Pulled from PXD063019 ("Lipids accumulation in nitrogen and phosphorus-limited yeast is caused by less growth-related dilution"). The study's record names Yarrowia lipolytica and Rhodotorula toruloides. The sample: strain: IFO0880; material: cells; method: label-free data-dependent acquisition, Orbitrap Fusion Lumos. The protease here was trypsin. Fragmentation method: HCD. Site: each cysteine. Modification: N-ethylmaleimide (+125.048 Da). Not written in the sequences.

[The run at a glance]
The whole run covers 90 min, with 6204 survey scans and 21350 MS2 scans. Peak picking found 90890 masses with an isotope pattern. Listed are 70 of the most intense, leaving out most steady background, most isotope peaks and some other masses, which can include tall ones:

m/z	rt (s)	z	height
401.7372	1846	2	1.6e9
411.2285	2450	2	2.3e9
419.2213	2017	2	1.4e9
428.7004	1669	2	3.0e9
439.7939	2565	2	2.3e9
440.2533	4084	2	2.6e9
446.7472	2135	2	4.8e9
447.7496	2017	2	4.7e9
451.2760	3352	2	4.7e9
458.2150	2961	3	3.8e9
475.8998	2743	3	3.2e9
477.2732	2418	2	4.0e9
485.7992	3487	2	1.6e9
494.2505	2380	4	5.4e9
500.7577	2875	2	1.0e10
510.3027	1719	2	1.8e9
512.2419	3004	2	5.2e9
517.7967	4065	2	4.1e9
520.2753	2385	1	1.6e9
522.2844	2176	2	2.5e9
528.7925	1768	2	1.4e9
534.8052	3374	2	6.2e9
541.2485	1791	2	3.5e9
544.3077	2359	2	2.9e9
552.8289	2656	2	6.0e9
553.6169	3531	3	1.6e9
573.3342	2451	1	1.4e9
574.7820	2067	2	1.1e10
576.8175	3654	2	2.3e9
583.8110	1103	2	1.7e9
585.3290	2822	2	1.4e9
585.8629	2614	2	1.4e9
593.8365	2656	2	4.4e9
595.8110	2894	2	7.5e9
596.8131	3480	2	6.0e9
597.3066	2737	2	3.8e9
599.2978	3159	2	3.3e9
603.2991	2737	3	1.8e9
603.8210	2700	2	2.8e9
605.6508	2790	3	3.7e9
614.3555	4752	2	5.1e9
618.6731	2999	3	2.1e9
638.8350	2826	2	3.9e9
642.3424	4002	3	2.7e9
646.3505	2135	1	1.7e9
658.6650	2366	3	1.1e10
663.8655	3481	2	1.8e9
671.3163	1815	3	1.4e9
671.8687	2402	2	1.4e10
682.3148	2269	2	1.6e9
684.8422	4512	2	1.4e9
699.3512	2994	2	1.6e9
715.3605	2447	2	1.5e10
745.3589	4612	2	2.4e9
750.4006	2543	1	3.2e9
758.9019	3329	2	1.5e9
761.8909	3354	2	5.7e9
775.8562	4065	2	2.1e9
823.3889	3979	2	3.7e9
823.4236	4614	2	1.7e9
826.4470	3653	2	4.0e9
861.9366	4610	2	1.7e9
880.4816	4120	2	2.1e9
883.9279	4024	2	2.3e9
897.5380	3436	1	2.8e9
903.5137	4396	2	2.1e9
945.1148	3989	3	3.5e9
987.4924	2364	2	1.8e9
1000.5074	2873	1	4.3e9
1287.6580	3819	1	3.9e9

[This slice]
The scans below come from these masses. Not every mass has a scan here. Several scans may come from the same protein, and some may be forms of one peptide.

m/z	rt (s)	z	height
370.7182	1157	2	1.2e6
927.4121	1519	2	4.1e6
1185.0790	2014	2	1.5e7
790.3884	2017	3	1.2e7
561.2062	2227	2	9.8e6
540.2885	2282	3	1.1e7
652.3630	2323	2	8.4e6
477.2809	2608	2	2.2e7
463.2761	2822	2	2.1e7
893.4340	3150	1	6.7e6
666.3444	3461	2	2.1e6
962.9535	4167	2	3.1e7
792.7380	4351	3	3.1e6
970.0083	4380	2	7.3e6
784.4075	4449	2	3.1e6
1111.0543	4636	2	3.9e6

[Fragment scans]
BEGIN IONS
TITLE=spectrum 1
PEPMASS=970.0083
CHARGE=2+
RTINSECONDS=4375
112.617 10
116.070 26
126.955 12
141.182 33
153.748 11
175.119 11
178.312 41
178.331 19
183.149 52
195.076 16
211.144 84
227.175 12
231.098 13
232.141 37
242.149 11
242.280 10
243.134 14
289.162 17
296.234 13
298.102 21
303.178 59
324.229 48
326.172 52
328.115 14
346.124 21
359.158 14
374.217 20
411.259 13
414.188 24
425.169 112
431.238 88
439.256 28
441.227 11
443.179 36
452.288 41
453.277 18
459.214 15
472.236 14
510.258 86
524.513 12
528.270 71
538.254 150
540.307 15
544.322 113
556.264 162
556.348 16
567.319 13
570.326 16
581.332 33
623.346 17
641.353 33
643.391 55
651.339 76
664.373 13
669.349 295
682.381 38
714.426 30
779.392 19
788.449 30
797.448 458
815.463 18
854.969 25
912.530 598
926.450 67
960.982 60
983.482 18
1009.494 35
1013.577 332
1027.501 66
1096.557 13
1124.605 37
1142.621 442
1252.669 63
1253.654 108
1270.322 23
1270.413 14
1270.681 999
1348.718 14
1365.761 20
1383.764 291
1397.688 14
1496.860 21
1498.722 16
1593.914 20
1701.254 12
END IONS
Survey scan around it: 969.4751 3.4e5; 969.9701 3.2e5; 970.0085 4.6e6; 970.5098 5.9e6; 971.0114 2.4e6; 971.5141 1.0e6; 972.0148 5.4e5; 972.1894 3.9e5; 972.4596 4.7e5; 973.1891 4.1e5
Possible sequences:
1. ETDPLIQETPTAVLGAAGR (confidence 99%)
Protein: Proteophosphoglycan 5 (AAT19DRAFT_11026, A0A2S9ZYL3)
Marked peaks: y1 = 175.119, PL-CO internal = 183.149, PL internal = 211.144, LI internal = 227.175, b2 = 231.098, y2 = 232.141, IQ internal = 242.149, y3 = 303.178, PLI internal = 324.229, DPL internal = 326.172, b3-H2O = 328.115, b3 = 346.124, QET internal = 359.158, y4 = 374.217, b4-H2O = 425.169, y5 = 431.238, DPLI internal = 439.256, b4 = 443.179, PLIQ internal = 452.288, a5 = 528.270, b5-H2O = 538.254, y6 = 544.322, b5 = 556.264, PLIQE internal = 581.332, a6 = 641.353, y7 = 643.391, b6-H2O = 651.339, b6 = 669.349, PLIQET internal = 682.381, y8 = 714.426, b7-H2O = 779.392, y16-H2O(2+) = 788.449, y16(2+) = 797.448, y17(2+) = 854.969, y10 = 912.530, b8 = 926.450, b9-H2O = 1009.494, y11 = 1013.577, b9 = 1027.501, y12-H2O = 1124.605, y12 = 1142.621, y13-H2O = 1252.669, y13-NH3 = 1253.654, y13 = 1270.681, y14-H2O = 1365.761, y14 = 1383.764, y15 = 1496.860, y16 = 1593.914

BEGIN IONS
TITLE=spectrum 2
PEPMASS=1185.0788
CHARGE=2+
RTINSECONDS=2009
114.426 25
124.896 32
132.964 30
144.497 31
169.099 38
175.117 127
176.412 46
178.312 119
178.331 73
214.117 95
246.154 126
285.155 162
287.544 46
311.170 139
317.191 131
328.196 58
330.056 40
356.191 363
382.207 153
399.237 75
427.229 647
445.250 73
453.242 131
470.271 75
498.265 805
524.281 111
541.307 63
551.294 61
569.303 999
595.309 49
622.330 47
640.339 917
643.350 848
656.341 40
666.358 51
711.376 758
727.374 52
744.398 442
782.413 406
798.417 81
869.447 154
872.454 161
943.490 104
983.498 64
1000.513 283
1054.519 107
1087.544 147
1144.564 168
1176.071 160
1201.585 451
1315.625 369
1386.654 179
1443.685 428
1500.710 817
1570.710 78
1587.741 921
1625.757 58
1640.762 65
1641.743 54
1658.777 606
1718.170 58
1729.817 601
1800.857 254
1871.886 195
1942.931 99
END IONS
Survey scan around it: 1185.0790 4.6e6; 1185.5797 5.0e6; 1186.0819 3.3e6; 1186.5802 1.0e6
Possible sequences:
1. AAAAAAAAAAASGGANGGSGAQTPTQAAR (confidence 99%)
Protein: non-specific serine/threonine protein kinase (RHTO0S_07e09274g, A0A061B054)
Marked peaks: y1 = 175.117, b3 = 214.117, y2 = 246.154, b4 = 285.155, y3 = 317.191, a5 = 328.196, b5 = 356.191, a6 = 399.237, b6 = 427.229, y4 = 445.250, a7 = 470.271, b7 = 498.265, a8 = 541.307, b8-H2O = 551.294, b8 = 569.303, b9-H2O = 622.330, b9 = 640.339, y6 = 643.350, b10 = 711.376, y7-NH3 = 727.374, y7 = 744.398, b11 = 782.413, b12 = 869.447, y8 = 872.454, y9 = 943.490, y10 = 1000.513, b15 = 1054.519, y11 = 1087.544, y12 = 1144.564, p-H2O(2+) = 1176.071, y13 = 1201.585, y14 = 1315.625, y15 = 1386.654, y16 = 1443.685, y17 = 1500.710, y18-NH3 = 1570.710, y18 = 1587.741, b22 = 1625.757, y19-H2O = 1640.762, y19-NH3 = 1641.743, y19 = 1658.777, y20 = 1729.817, y21 = 1800.857, y22 = 1871.886, y23 = 1942.931

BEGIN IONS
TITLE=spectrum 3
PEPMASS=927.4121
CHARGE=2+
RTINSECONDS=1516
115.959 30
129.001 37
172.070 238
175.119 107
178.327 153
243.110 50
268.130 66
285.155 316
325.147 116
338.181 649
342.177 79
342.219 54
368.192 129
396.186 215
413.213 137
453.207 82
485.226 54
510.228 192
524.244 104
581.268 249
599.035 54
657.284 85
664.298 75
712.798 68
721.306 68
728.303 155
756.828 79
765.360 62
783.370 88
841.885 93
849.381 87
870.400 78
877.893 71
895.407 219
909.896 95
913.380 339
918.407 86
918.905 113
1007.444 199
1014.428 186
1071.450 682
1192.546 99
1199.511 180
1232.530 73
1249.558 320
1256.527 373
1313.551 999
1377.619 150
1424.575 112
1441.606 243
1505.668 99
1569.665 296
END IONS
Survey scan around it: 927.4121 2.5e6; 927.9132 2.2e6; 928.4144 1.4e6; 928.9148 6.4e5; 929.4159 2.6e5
Possible sequences:
1. NGLGAQGGQGTGQM(+15.99)AGDYR (confidence 99%)
Protein: non-specific serine/threonine protein kinase (RHTO0S_07e09274g, A0A061B054)
Marked peaks: b2 = 172.070, y1 = 175.119, QGG internal = 243.110, b3-NH3 = 268.130, b3 = 285.155, b4-NH3 = 325.147, y2 = 338.181, b4 = 342.177, b5-NH3 = 396.186, b5 = 413.213, y3 = 453.207, y4 = 510.228, b6-NH3 = 524.244, y5 = 581.268, y13(2+) = 657.284, y14-NH3(2+) = 712.798, y14(2+) = 721.306, y6 = 728.303, y15(2+) = 756.828, b9-H2O = 765.360, b9 = 783.370, y17(2+) = 841.885, y8-CH4SO = 849.381, y18(2+) = 870.400, p-CH4SO(2+) = 895.407, y8 = 913.380, p-H2O(2+) = 918.407, p-NH3(2+) = 918.905, y9 = 1014.428, y10 = 1071.450, y11 = 1199.511, y13-CH4SO = 1249.558, y12 = 1256.527, y13 = 1313.551, y14-CH4SO = 1377.619, y14-NH3 = 1424.575, y14 = 1441.606, y16-CH4SO = 1505.668, y16 = 1569.665

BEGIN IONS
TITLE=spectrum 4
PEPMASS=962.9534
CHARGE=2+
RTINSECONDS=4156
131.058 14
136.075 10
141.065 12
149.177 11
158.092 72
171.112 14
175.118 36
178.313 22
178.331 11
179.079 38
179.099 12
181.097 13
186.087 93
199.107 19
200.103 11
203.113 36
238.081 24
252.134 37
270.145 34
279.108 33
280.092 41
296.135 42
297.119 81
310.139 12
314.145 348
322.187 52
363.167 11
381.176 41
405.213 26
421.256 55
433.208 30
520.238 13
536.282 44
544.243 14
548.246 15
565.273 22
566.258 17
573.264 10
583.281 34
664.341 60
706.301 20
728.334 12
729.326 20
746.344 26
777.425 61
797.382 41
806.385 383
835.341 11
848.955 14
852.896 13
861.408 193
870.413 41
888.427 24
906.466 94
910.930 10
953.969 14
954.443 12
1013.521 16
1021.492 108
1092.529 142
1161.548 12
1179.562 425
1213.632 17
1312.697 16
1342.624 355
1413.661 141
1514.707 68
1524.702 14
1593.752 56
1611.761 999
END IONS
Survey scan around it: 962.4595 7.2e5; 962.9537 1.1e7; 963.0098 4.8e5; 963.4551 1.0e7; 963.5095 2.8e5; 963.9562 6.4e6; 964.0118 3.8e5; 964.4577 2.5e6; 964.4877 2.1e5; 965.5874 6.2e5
Possible sequences:
1. NAQPTAYSADELQDVFR (confidence 99%)
Protein: Vesicular-fusion protein SEC18 (FGENESH: predicted gene_17.193, A0A0K3CPB9)
Marked peaks: immonium Y = 136.075, a2 = 158.092, PT-CO internal = 171.112, y1 = 175.118, PT-H2O internal = 181.097, b2 = 186.087, PT internal = 199.107, AQ internal = 200.103, PTA-H2O internal = 252.134, PTA internal = 270.145, b3-H2O = 296.135, b3-NH3 = 297.119, b3 = 314.145, y2 = 322.187, y3 = 421.256, PTAY internal = 433.208, PTAYS internal = 520.238, y4 = 536.282, b6-H2O = 565.273, b6-NH3 = 566.258, b6 = 583.281, y5 = 664.341, b7-H2O = 728.334, b7 = 746.344, y6 = 777.425, y14-H2O(2+) = 797.382, y14(2+) = 806.385, y15-H2O(2+) = 861.408, y15(2+) = 870.413, y7 = 906.466, p-NH3(2+) = 954.443, y8 = 1021.492, y9 = 1092.529, y10-H2O = 1161.548, y10 = 1179.562, y11 = 1342.624, y12 = 1413.661, y13 = 1514.707, y14-H2O = 1593.752, y14 = 1611.761

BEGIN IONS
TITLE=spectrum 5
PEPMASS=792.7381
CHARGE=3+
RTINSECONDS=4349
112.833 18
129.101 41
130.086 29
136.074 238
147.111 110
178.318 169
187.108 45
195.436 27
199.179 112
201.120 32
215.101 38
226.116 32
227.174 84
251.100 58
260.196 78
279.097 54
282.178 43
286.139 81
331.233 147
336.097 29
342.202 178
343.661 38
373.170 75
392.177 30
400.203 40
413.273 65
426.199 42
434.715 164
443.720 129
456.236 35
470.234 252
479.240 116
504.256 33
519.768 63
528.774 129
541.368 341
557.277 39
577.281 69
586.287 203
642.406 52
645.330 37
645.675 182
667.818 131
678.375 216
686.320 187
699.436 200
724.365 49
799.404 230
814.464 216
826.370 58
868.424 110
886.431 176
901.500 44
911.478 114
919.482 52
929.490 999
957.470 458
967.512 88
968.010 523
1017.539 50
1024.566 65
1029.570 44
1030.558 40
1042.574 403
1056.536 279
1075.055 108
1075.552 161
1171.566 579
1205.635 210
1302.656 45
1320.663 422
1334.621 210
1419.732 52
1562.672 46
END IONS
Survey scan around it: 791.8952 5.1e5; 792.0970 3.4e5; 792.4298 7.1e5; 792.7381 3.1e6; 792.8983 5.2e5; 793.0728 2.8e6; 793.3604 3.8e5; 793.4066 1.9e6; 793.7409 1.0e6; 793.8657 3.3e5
Possible sequences:
1. RQGTNELSAVDYLDDGTPIALK (confidence 99%)
Protein: Cytoplasmic protein (AAT19DRAFT_16011, A0A2T0A5G9)
Marked peaks: y1-H2O = 129.101, y1-NH3 = 130.086, immonium Y = 136.074, y1 = 147.111, VD-CO internal = 187.108, LS internal = 201.120, VD internal = 215.101, DY-CO internal = 251.100, y2 = 260.196, DY internal = 279.097, PIA internal = 282.178, AVD internal = 286.139, y3 = 331.233, b6(2+) = 343.661, SAVD internal = 373.170, DYL internal = 392.177, b7(2+) = 400.203, b8-H2O(2+) = 434.715, b8(2+) = 443.720, b9-H2O(2+) = 470.234, b9(2+) = 479.240, b10-H2O(2+) = 519.768, b10(2+) = 528.774, y5 = 541.368, b5 = 557.277, b11-H2O(2+) = 577.281, b11(2+) = 586.287, b12(2+) = 667.818, b6 = 686.320, y7 = 699.436, b13(2+) = 724.365, b7 = 799.404, y8 = 814.464, b8-H2O = 868.424, b8 = 886.431, y9-H2O = 911.478, y9 = 929.490, b9 = 957.470, y10-H2O = 1024.566, y10 = 1042.574, b10 = 1056.536, b11 = 1171.566, y11 = 1205.635, y12-H2O = 1302.656, y12 = 1320.663, b12 = 1334.621, y13 = 1419.732

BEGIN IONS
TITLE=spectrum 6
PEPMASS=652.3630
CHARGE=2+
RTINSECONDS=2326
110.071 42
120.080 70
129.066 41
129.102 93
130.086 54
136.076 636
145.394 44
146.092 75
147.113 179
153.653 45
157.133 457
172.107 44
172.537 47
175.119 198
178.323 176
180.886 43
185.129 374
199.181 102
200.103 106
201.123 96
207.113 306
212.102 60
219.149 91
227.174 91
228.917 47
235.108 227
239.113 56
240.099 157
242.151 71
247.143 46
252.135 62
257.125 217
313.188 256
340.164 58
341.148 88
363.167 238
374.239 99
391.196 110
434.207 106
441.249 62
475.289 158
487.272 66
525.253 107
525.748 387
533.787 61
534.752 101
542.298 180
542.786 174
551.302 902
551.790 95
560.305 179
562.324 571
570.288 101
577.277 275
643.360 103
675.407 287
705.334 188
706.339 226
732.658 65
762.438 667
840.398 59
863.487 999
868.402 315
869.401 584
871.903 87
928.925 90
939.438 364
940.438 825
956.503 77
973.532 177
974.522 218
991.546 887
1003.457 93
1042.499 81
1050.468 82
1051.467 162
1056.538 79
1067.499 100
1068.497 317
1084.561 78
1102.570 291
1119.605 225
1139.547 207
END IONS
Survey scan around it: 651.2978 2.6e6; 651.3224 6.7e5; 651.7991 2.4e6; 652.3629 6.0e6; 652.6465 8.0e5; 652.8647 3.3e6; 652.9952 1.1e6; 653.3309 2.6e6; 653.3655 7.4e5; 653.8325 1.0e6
Possible sequences:
1. ALQQTSISTNIK (confidence 99%)
Protein: a variant or close relative of Cytoplasmic protein (AAT19DRAFT_16011, A0A2T0A5G9)
Marked peaks: y1-H2O = 129.102, y1-NH3 = 130.086, y1 = 147.113, a2 = 157.133, b2 = 185.129, SI internal = 201.123, LQ internal = 242.151, QQ internal = 257.125, b3 = 313.188, y3 = 374.239, b4 = 441.249, y4 = 475.289, y9-H2O(2+) = 487.272, b5 = 542.298, y10-H2O(2+) = 551.302, y10-NH3(2+) = 551.790, y10(2+) = 560.305, y5 = 562.324, p-H2O(2+) = 643.360, y6 = 675.407, y7 = 762.438, y8 = 863.487, y9-H2O = 973.532, y9-NH3 = 974.522, y9 = 991.546, y10-NH3 = 1102.570, y10 = 1119.605
Apparently also in the isolation window: YAQAYQWTDR [z=2] - y1 = 175.119, b2 = 235.108, b3 = 363.167, y3 = 391.196, b4 = 434.207, y4 = 577.277, y5 = 705.334, y6 = 868.402, y7 = 939.438, y8 = 1067.499

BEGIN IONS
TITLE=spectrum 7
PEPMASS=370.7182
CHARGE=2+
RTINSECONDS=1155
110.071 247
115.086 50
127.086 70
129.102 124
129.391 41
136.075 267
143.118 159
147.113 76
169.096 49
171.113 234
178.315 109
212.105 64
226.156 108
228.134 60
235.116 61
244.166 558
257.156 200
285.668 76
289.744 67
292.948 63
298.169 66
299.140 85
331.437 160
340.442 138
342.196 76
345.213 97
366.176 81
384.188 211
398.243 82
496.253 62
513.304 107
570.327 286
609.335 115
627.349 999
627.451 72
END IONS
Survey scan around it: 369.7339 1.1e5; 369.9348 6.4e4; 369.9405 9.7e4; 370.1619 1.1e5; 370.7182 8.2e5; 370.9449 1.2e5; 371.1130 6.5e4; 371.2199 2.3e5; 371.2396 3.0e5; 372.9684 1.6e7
Possible sequences:
1. LGGPATPK (confidence 99%)
Protein: Transcription initiation factor TFIID subunit 2 (FGENESH: predicted gene_8.52, A0A0K3CME8)
Marked peaks: y1-H2O = 129.102, a2 = 143.118, y1 = 147.113, PA internal = 169.096, b2 = 171.113, GGP internal = 212.105, y2-H2O = 226.156, b3 = 228.134, y2 = 244.166, y5(2+) = 257.156, y6(2+) = 285.668, y3 = 345.213, y4-H2O = 398.243, y5 = 513.304, y6 = 570.327, y7-H2O = 609.335, y7 = 627.349

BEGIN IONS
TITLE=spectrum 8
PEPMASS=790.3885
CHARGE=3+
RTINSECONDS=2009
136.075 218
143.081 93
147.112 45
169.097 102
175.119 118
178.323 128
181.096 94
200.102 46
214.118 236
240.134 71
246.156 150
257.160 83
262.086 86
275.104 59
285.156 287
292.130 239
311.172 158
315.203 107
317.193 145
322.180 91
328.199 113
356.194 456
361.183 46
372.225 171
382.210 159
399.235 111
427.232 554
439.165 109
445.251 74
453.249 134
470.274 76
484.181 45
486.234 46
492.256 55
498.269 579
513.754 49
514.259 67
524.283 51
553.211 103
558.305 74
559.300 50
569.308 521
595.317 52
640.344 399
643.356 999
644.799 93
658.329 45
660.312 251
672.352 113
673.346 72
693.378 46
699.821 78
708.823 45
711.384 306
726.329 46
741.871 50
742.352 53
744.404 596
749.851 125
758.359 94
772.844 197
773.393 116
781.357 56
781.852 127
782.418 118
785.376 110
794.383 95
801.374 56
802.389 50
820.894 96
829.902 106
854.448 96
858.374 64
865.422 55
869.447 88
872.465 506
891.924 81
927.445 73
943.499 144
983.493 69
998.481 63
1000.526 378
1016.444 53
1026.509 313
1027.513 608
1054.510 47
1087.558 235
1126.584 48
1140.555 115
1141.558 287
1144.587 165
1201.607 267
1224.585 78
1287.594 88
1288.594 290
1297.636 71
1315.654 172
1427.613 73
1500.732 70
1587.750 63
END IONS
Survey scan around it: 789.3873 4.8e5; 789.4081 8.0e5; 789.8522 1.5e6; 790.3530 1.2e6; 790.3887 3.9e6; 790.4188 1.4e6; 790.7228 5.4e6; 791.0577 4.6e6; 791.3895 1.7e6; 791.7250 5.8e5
Same neutral mass as scan 2, in a different charge state and at about the same time. Recurring here: that scan's y9, y10, y11, y12, y13, y14, y17 and y18.
Possible sequences:
1. AAAAAAAAAAASGGANGGSGAQTPTQAAR (confidence 99%)
Protein: non-specific serine/threonine protein kinase (RHTO0S_07e09274g, A0A061B054)
Marked peaks: b2 = 143.081, y1 = 175.119, b3 = 214.118, y2 = 246.156, a4 = 257.160, b4 = 285.156, y3 = 317.193, y6(2+) = 322.180, a5 = 328.199, b5 = 356.194, a6 = 399.235, b6 = 427.232, y4 = 445.251, a7 = 470.274, y10-NH3(2+) = 492.256, b7 = 498.269, b8 = 569.308, b9 = 640.344, y6 = 643.356, y14(2+) = 658.329, b10-H2O = 693.378, b10 = 711.384, y17-NH3(2+) = 742.352, y7 = 744.404, b11 = 782.418, y18-H2O(2+) = 785.376, y18(2+) = 794.383, y19-H2O(2+) = 820.894, y19(2+) = 829.902, y8-H2O = 854.448, y20(2+) = 865.422, b12 = 869.447, y8 = 872.465, y21-H2O(2+) = 891.924, y22-H2O(2+) = 927.445, y9 = 943.499, b14 = 983.493, y24-H2O(2+) = 998.481, y10 = 1000.526, b15 = 1054.510, y11 = 1087.558, y28-H2O(2+) = 1140.555, y12 = 1144.587, y13 = 1201.607, y14-H2O = 1297.636, y14 = 1315.654, y17 = 1500.732, y18 = 1587.750

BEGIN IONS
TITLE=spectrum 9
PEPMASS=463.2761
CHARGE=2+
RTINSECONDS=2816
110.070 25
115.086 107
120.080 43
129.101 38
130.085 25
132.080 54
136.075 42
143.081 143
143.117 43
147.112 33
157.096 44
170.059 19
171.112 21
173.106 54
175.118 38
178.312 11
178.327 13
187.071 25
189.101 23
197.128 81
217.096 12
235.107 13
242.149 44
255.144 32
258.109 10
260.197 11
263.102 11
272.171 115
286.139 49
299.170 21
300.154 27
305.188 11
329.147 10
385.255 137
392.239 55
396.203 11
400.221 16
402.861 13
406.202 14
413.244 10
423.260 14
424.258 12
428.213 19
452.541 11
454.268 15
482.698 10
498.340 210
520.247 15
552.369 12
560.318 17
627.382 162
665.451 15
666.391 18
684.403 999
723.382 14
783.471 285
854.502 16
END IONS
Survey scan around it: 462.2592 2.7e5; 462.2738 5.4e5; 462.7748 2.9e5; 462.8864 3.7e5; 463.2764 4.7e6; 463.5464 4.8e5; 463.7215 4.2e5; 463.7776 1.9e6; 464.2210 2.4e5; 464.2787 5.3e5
Possible sequences:
1. AAVGEILPR (confidence 99%)
Protein: RHTO0S03e10792g1_1 (RHTO0S_03e10792g, A0A061AN40)
Marked peaks: a2 = 115.086, VG-CO internal = 129.101, b2 = 143.081, AV-CO internal = 143.117, VG internal = 157.096, AV internal = 171.112, y1 = 175.118, GE internal = 187.071, b3 = 242.149, y2-NH3 = 255.144, y2 = 272.171, VGE internal = 286.139, b4 = 299.170, GEI internal = 300.154, y5-H2O(2+) = 305.188, y3 = 385.255, y7(2+) = 392.239, a5 = 400.221, b5 = 428.213, p-H2O(2+) = 454.268, y4 = 498.340, y5 = 627.382, y6-H2O = 666.391, y6 = 684.403, y7 = 783.471, y8 = 854.502

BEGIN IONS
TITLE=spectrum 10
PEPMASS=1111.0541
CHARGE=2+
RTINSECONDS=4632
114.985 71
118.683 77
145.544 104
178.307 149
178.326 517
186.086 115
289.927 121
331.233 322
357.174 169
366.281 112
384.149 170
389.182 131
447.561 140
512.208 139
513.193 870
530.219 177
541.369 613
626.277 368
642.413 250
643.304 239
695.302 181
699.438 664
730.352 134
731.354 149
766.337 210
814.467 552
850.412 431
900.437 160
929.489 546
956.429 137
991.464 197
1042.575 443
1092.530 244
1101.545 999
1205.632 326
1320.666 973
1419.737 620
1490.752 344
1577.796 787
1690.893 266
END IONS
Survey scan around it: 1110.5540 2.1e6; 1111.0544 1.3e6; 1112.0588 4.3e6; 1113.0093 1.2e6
Possible sequences:
1. QGTNELSAVDYLDDGTPIALK at M+1 (confidence 99%)
Protein: Cytoplasmic protein (AAT19DRAFT_16011, A0A2T0A5G9)
Marked peaks: b2 = 186.086, y3 = 331.233, NEL internal = 357.174, b4-NH3 = 384.149, b5-H2O = 512.208, b5-NH3 = 513.193, b5 = 530.219, y5 = 541.369, b6-NH3 = 626.277, y6 = 642.413, b6 = 643.304, y7 = 699.438, y8 = 814.467, b9 = 900.437, y9 = 929.489, y10 = 1042.575, p-H2O(2+) = 1101.545, y11 = 1205.632, y12 = 1320.666, y13 = 1419.737, y14 = 1490.752, y15 = 1577.796, y16 = 1690.893

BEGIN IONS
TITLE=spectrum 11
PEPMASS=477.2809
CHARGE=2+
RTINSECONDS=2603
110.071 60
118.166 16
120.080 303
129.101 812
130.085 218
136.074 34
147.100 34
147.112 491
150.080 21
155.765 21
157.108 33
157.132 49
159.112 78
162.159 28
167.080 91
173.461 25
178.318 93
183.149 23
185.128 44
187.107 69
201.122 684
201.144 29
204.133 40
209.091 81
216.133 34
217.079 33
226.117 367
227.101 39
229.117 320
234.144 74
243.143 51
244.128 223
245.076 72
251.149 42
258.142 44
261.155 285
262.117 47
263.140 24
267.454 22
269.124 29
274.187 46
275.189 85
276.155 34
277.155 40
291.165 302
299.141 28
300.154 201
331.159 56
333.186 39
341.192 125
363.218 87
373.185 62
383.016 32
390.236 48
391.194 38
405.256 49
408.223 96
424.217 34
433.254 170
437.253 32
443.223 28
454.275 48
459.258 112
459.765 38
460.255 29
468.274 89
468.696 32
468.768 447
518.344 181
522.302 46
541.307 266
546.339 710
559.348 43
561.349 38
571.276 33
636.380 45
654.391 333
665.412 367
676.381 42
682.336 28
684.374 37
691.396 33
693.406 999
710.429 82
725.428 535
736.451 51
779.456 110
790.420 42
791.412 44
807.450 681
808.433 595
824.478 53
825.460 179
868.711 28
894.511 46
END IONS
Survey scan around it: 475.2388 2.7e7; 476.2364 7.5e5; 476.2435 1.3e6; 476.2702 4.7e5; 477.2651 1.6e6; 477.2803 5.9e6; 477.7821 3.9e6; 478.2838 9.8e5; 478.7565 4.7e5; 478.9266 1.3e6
Possible sequences:
1. RLYLFNK (confidence 95%)
Protein: Histone acetyltransferase type B catalytic subunit (RHTO0S_07e07008g, A0A061B0P6)
Marked peaks: immonium F = 120.080, y1-H2O = 129.101, y1-NH3 = 130.085, immonium Y = 136.074, y1 = 147.112, y2-H2O = 243.143, y2-NH3 = 244.128, y2 = 261.155, LYL internal = 390.236, y3-NH3 = 391.194, a3 = 405.256, y3 = 408.223, b3 = 433.254, p-H2O(2+) = 468.274, p-NH3(2+) = 468.768, a4 = 518.344, b4 = 546.339, a5 = 665.412, b5-NH3 = 676.381, y5 = 684.374, b5 = 693.406, a6 = 779.456, b6-NH3 = 790.420, b6 = 807.450

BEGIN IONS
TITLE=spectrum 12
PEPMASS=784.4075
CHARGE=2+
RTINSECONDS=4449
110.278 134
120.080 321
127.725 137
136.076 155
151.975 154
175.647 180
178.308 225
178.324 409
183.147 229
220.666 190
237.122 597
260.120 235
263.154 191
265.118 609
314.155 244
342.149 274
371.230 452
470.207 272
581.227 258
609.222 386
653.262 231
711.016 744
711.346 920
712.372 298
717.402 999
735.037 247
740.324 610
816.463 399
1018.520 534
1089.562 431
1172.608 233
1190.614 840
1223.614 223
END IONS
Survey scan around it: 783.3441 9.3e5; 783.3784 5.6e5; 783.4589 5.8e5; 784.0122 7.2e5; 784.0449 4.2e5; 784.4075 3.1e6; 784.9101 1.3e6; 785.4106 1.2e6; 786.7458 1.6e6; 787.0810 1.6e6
Possible sequences:
1. TYLTASDVPFLQGR (confidence 90%)
Protein: RHTO0S03e10792g1_1 (RHTO0S_03e10792g, A0A061AN40)
Marked peaks: immonium F = 120.080, immonium Y = 136.076, a2 = 237.122, b2 = 265.118, y6 = 717.402, y7 = 816.463, y9 = 1018.520, y10 = 1089.562, y11-H2O = 1172.608, y11 = 1190.614

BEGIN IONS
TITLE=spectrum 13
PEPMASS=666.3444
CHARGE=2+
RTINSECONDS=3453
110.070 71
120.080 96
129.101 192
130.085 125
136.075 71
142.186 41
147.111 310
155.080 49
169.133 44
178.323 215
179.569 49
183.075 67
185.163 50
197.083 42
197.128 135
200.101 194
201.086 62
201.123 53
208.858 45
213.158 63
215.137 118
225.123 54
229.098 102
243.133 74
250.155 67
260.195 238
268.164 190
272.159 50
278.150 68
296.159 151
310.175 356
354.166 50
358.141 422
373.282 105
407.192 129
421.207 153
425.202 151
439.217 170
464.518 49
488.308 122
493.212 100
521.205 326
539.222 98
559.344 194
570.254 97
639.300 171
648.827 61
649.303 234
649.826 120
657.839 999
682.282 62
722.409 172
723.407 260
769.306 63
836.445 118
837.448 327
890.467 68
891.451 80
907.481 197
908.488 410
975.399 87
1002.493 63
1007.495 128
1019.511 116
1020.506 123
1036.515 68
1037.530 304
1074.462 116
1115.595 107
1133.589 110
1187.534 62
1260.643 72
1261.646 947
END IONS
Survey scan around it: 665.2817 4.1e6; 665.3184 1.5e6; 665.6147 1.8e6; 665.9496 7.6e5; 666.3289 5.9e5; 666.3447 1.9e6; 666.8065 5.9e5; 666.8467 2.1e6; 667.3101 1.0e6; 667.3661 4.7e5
Possible sequences: none found

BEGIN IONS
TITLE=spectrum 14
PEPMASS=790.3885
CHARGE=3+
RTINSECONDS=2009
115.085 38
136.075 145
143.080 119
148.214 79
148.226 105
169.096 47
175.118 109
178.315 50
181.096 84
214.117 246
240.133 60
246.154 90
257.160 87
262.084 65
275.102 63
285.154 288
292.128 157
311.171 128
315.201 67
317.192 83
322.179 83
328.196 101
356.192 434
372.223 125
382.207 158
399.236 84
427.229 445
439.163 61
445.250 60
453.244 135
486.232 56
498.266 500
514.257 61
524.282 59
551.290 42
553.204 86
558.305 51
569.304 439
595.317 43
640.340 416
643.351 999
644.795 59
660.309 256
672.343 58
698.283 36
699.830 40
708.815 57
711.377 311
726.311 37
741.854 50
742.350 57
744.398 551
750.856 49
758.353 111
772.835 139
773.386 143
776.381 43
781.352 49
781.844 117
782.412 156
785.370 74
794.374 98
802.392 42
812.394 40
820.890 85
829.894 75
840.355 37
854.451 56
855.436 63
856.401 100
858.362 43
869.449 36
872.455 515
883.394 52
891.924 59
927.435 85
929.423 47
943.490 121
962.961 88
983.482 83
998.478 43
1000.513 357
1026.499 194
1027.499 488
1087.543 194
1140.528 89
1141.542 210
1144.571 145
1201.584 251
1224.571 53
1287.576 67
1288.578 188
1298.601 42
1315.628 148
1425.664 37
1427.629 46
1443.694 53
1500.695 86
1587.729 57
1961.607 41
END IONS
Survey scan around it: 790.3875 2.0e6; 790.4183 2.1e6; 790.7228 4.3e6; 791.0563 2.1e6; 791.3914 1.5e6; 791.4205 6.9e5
Same precursor as scan 8 and at about the same time. Recurring here: that scan's y10, y11, y12, y13, y14, y18, y18(2+) and y19(2+).
Possible sequences:
1. AAAAAAAAAAASGGANGGSGAQTPTQAAR (confidence 99%)
Protein: non-specific serine/threonine protein kinase (RHTO0S_07e09274g, A0A061B054)
Marked peaks: a2 = 115.085, b2 = 143.080, y1 = 175.118, b3 = 214.117, y2 = 246.154, a4 = 257.160, b4 = 285.154, y3 = 317.192, y6(2+) = 322.179, a5 = 328.196, b5 = 356.192, a6 = 399.236, b6 = 427.229, y4 = 445.250, b7 = 498.266, b8-H2O = 551.290, b8 = 569.304, b9 = 640.340, y6 = 643.351, b10 = 711.377, y17-H2O(2+) = 741.854, y17-NH3(2+) = 742.350, y7 = 744.398, y17(2+) = 750.856, b11 = 782.412, y18-H2O(2+) = 785.370, y18(2+) = 794.374, y19-H2O(2+) = 820.890, y19(2+) = 829.894, y8-H2O = 854.451, y8-NH3 = 855.436, y20-H2O(2+) = 856.401, b12 = 869.449, y8 = 872.455, y21-H2O(2+) = 891.924, y22-H2O(2+) = 927.435, y9 = 943.490, y23-H2O(2+) = 962.961, b14 = 983.482, y24-H2O(2+) = 998.478, y10 = 1000.513, y11 = 1087.543, y12 = 1144.571, y13 = 1201.584, y14-NH3 = 1298.601, y14 = 1315.628, y16-H2O = 1425.664, y16 = 1443.694, y17 = 1500.695, y18 = 1587.729

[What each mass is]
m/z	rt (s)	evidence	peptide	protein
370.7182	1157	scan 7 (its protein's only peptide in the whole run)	LGGPATPK	Transcription initiation factor TFIID subunit 2 (A0A0K3CME8) (rests on one peptide)
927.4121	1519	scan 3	NGLGAQGGQGTGQM(+15.99)AGDYR	non-specific serine/threonine protein kinase (A0A061B054)
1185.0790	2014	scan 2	AAAAAAAAAAASGGANGGSGAQTPTQAAR	non-specific serine/threonine protein kinase (A0A061B054)
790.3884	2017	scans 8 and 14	AAAAAAAAAAASGGANGGSGAQTPTQAAR	non-specific serine/threonine protein kinase (A0A061B054)
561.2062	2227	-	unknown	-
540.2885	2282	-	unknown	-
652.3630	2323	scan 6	ALQQTSISTNIK	a variant or close relative of Cytoplasmic protein (A0A2T0A5G9)
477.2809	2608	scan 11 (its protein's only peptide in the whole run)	RLYLFNK	Histone acetyltransferase type B catalytic subunit (A0A061B0P6) (rests on one peptide)
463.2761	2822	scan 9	AAVGEILPR	RHTO0S03e10792g1_1 (A0A061AN40)
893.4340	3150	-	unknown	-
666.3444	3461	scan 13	unknown	-
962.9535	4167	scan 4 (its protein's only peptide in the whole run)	NAQPTAYSADELQDVFR	Vesicular-fusion protein SEC18 (A0A0K3CPB9) (rests on one peptide)
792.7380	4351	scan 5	RQGTNELSAVDYLDDGTPIALK	Cytoplasmic protein (A0A2T0A5G9)
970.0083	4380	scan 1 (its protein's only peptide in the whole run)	ETDPLIQETPTAVLGAAGR	Proteophosphoglycan 5 (A0A2S9ZYL3) (rests on one peptide)
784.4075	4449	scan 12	TYLTASDVPFLQGR	RHTO0S03e10792g1_1 (A0A061AN40)
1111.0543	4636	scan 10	QGTNELSAVDYLDDGTPIALK at M+1	Cytoplasmic protein (A0A2T0A5G9)

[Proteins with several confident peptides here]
- Scans 2, 3, 8 and 14: 2 peptides of non-specific serine/threonine protein kinase (RHTO0S_07e09274g, A0A061B054). These scans cover residues 357-385 and 470-488 of its 514 residues.
- Scans 5, 6 and 10: 3 peptides of Cytoplasmic protein (AAT19DRAFT_16011, A0A2T0A5G9) or of its close relatives.
- Scans 9 and 12: 2 peptides of RHTO0S03e10792g1_1 (RHTO0S_03e10792g, A0A061AN40). These scans cover residues 218-226 and 490-503 of its 1058 residues.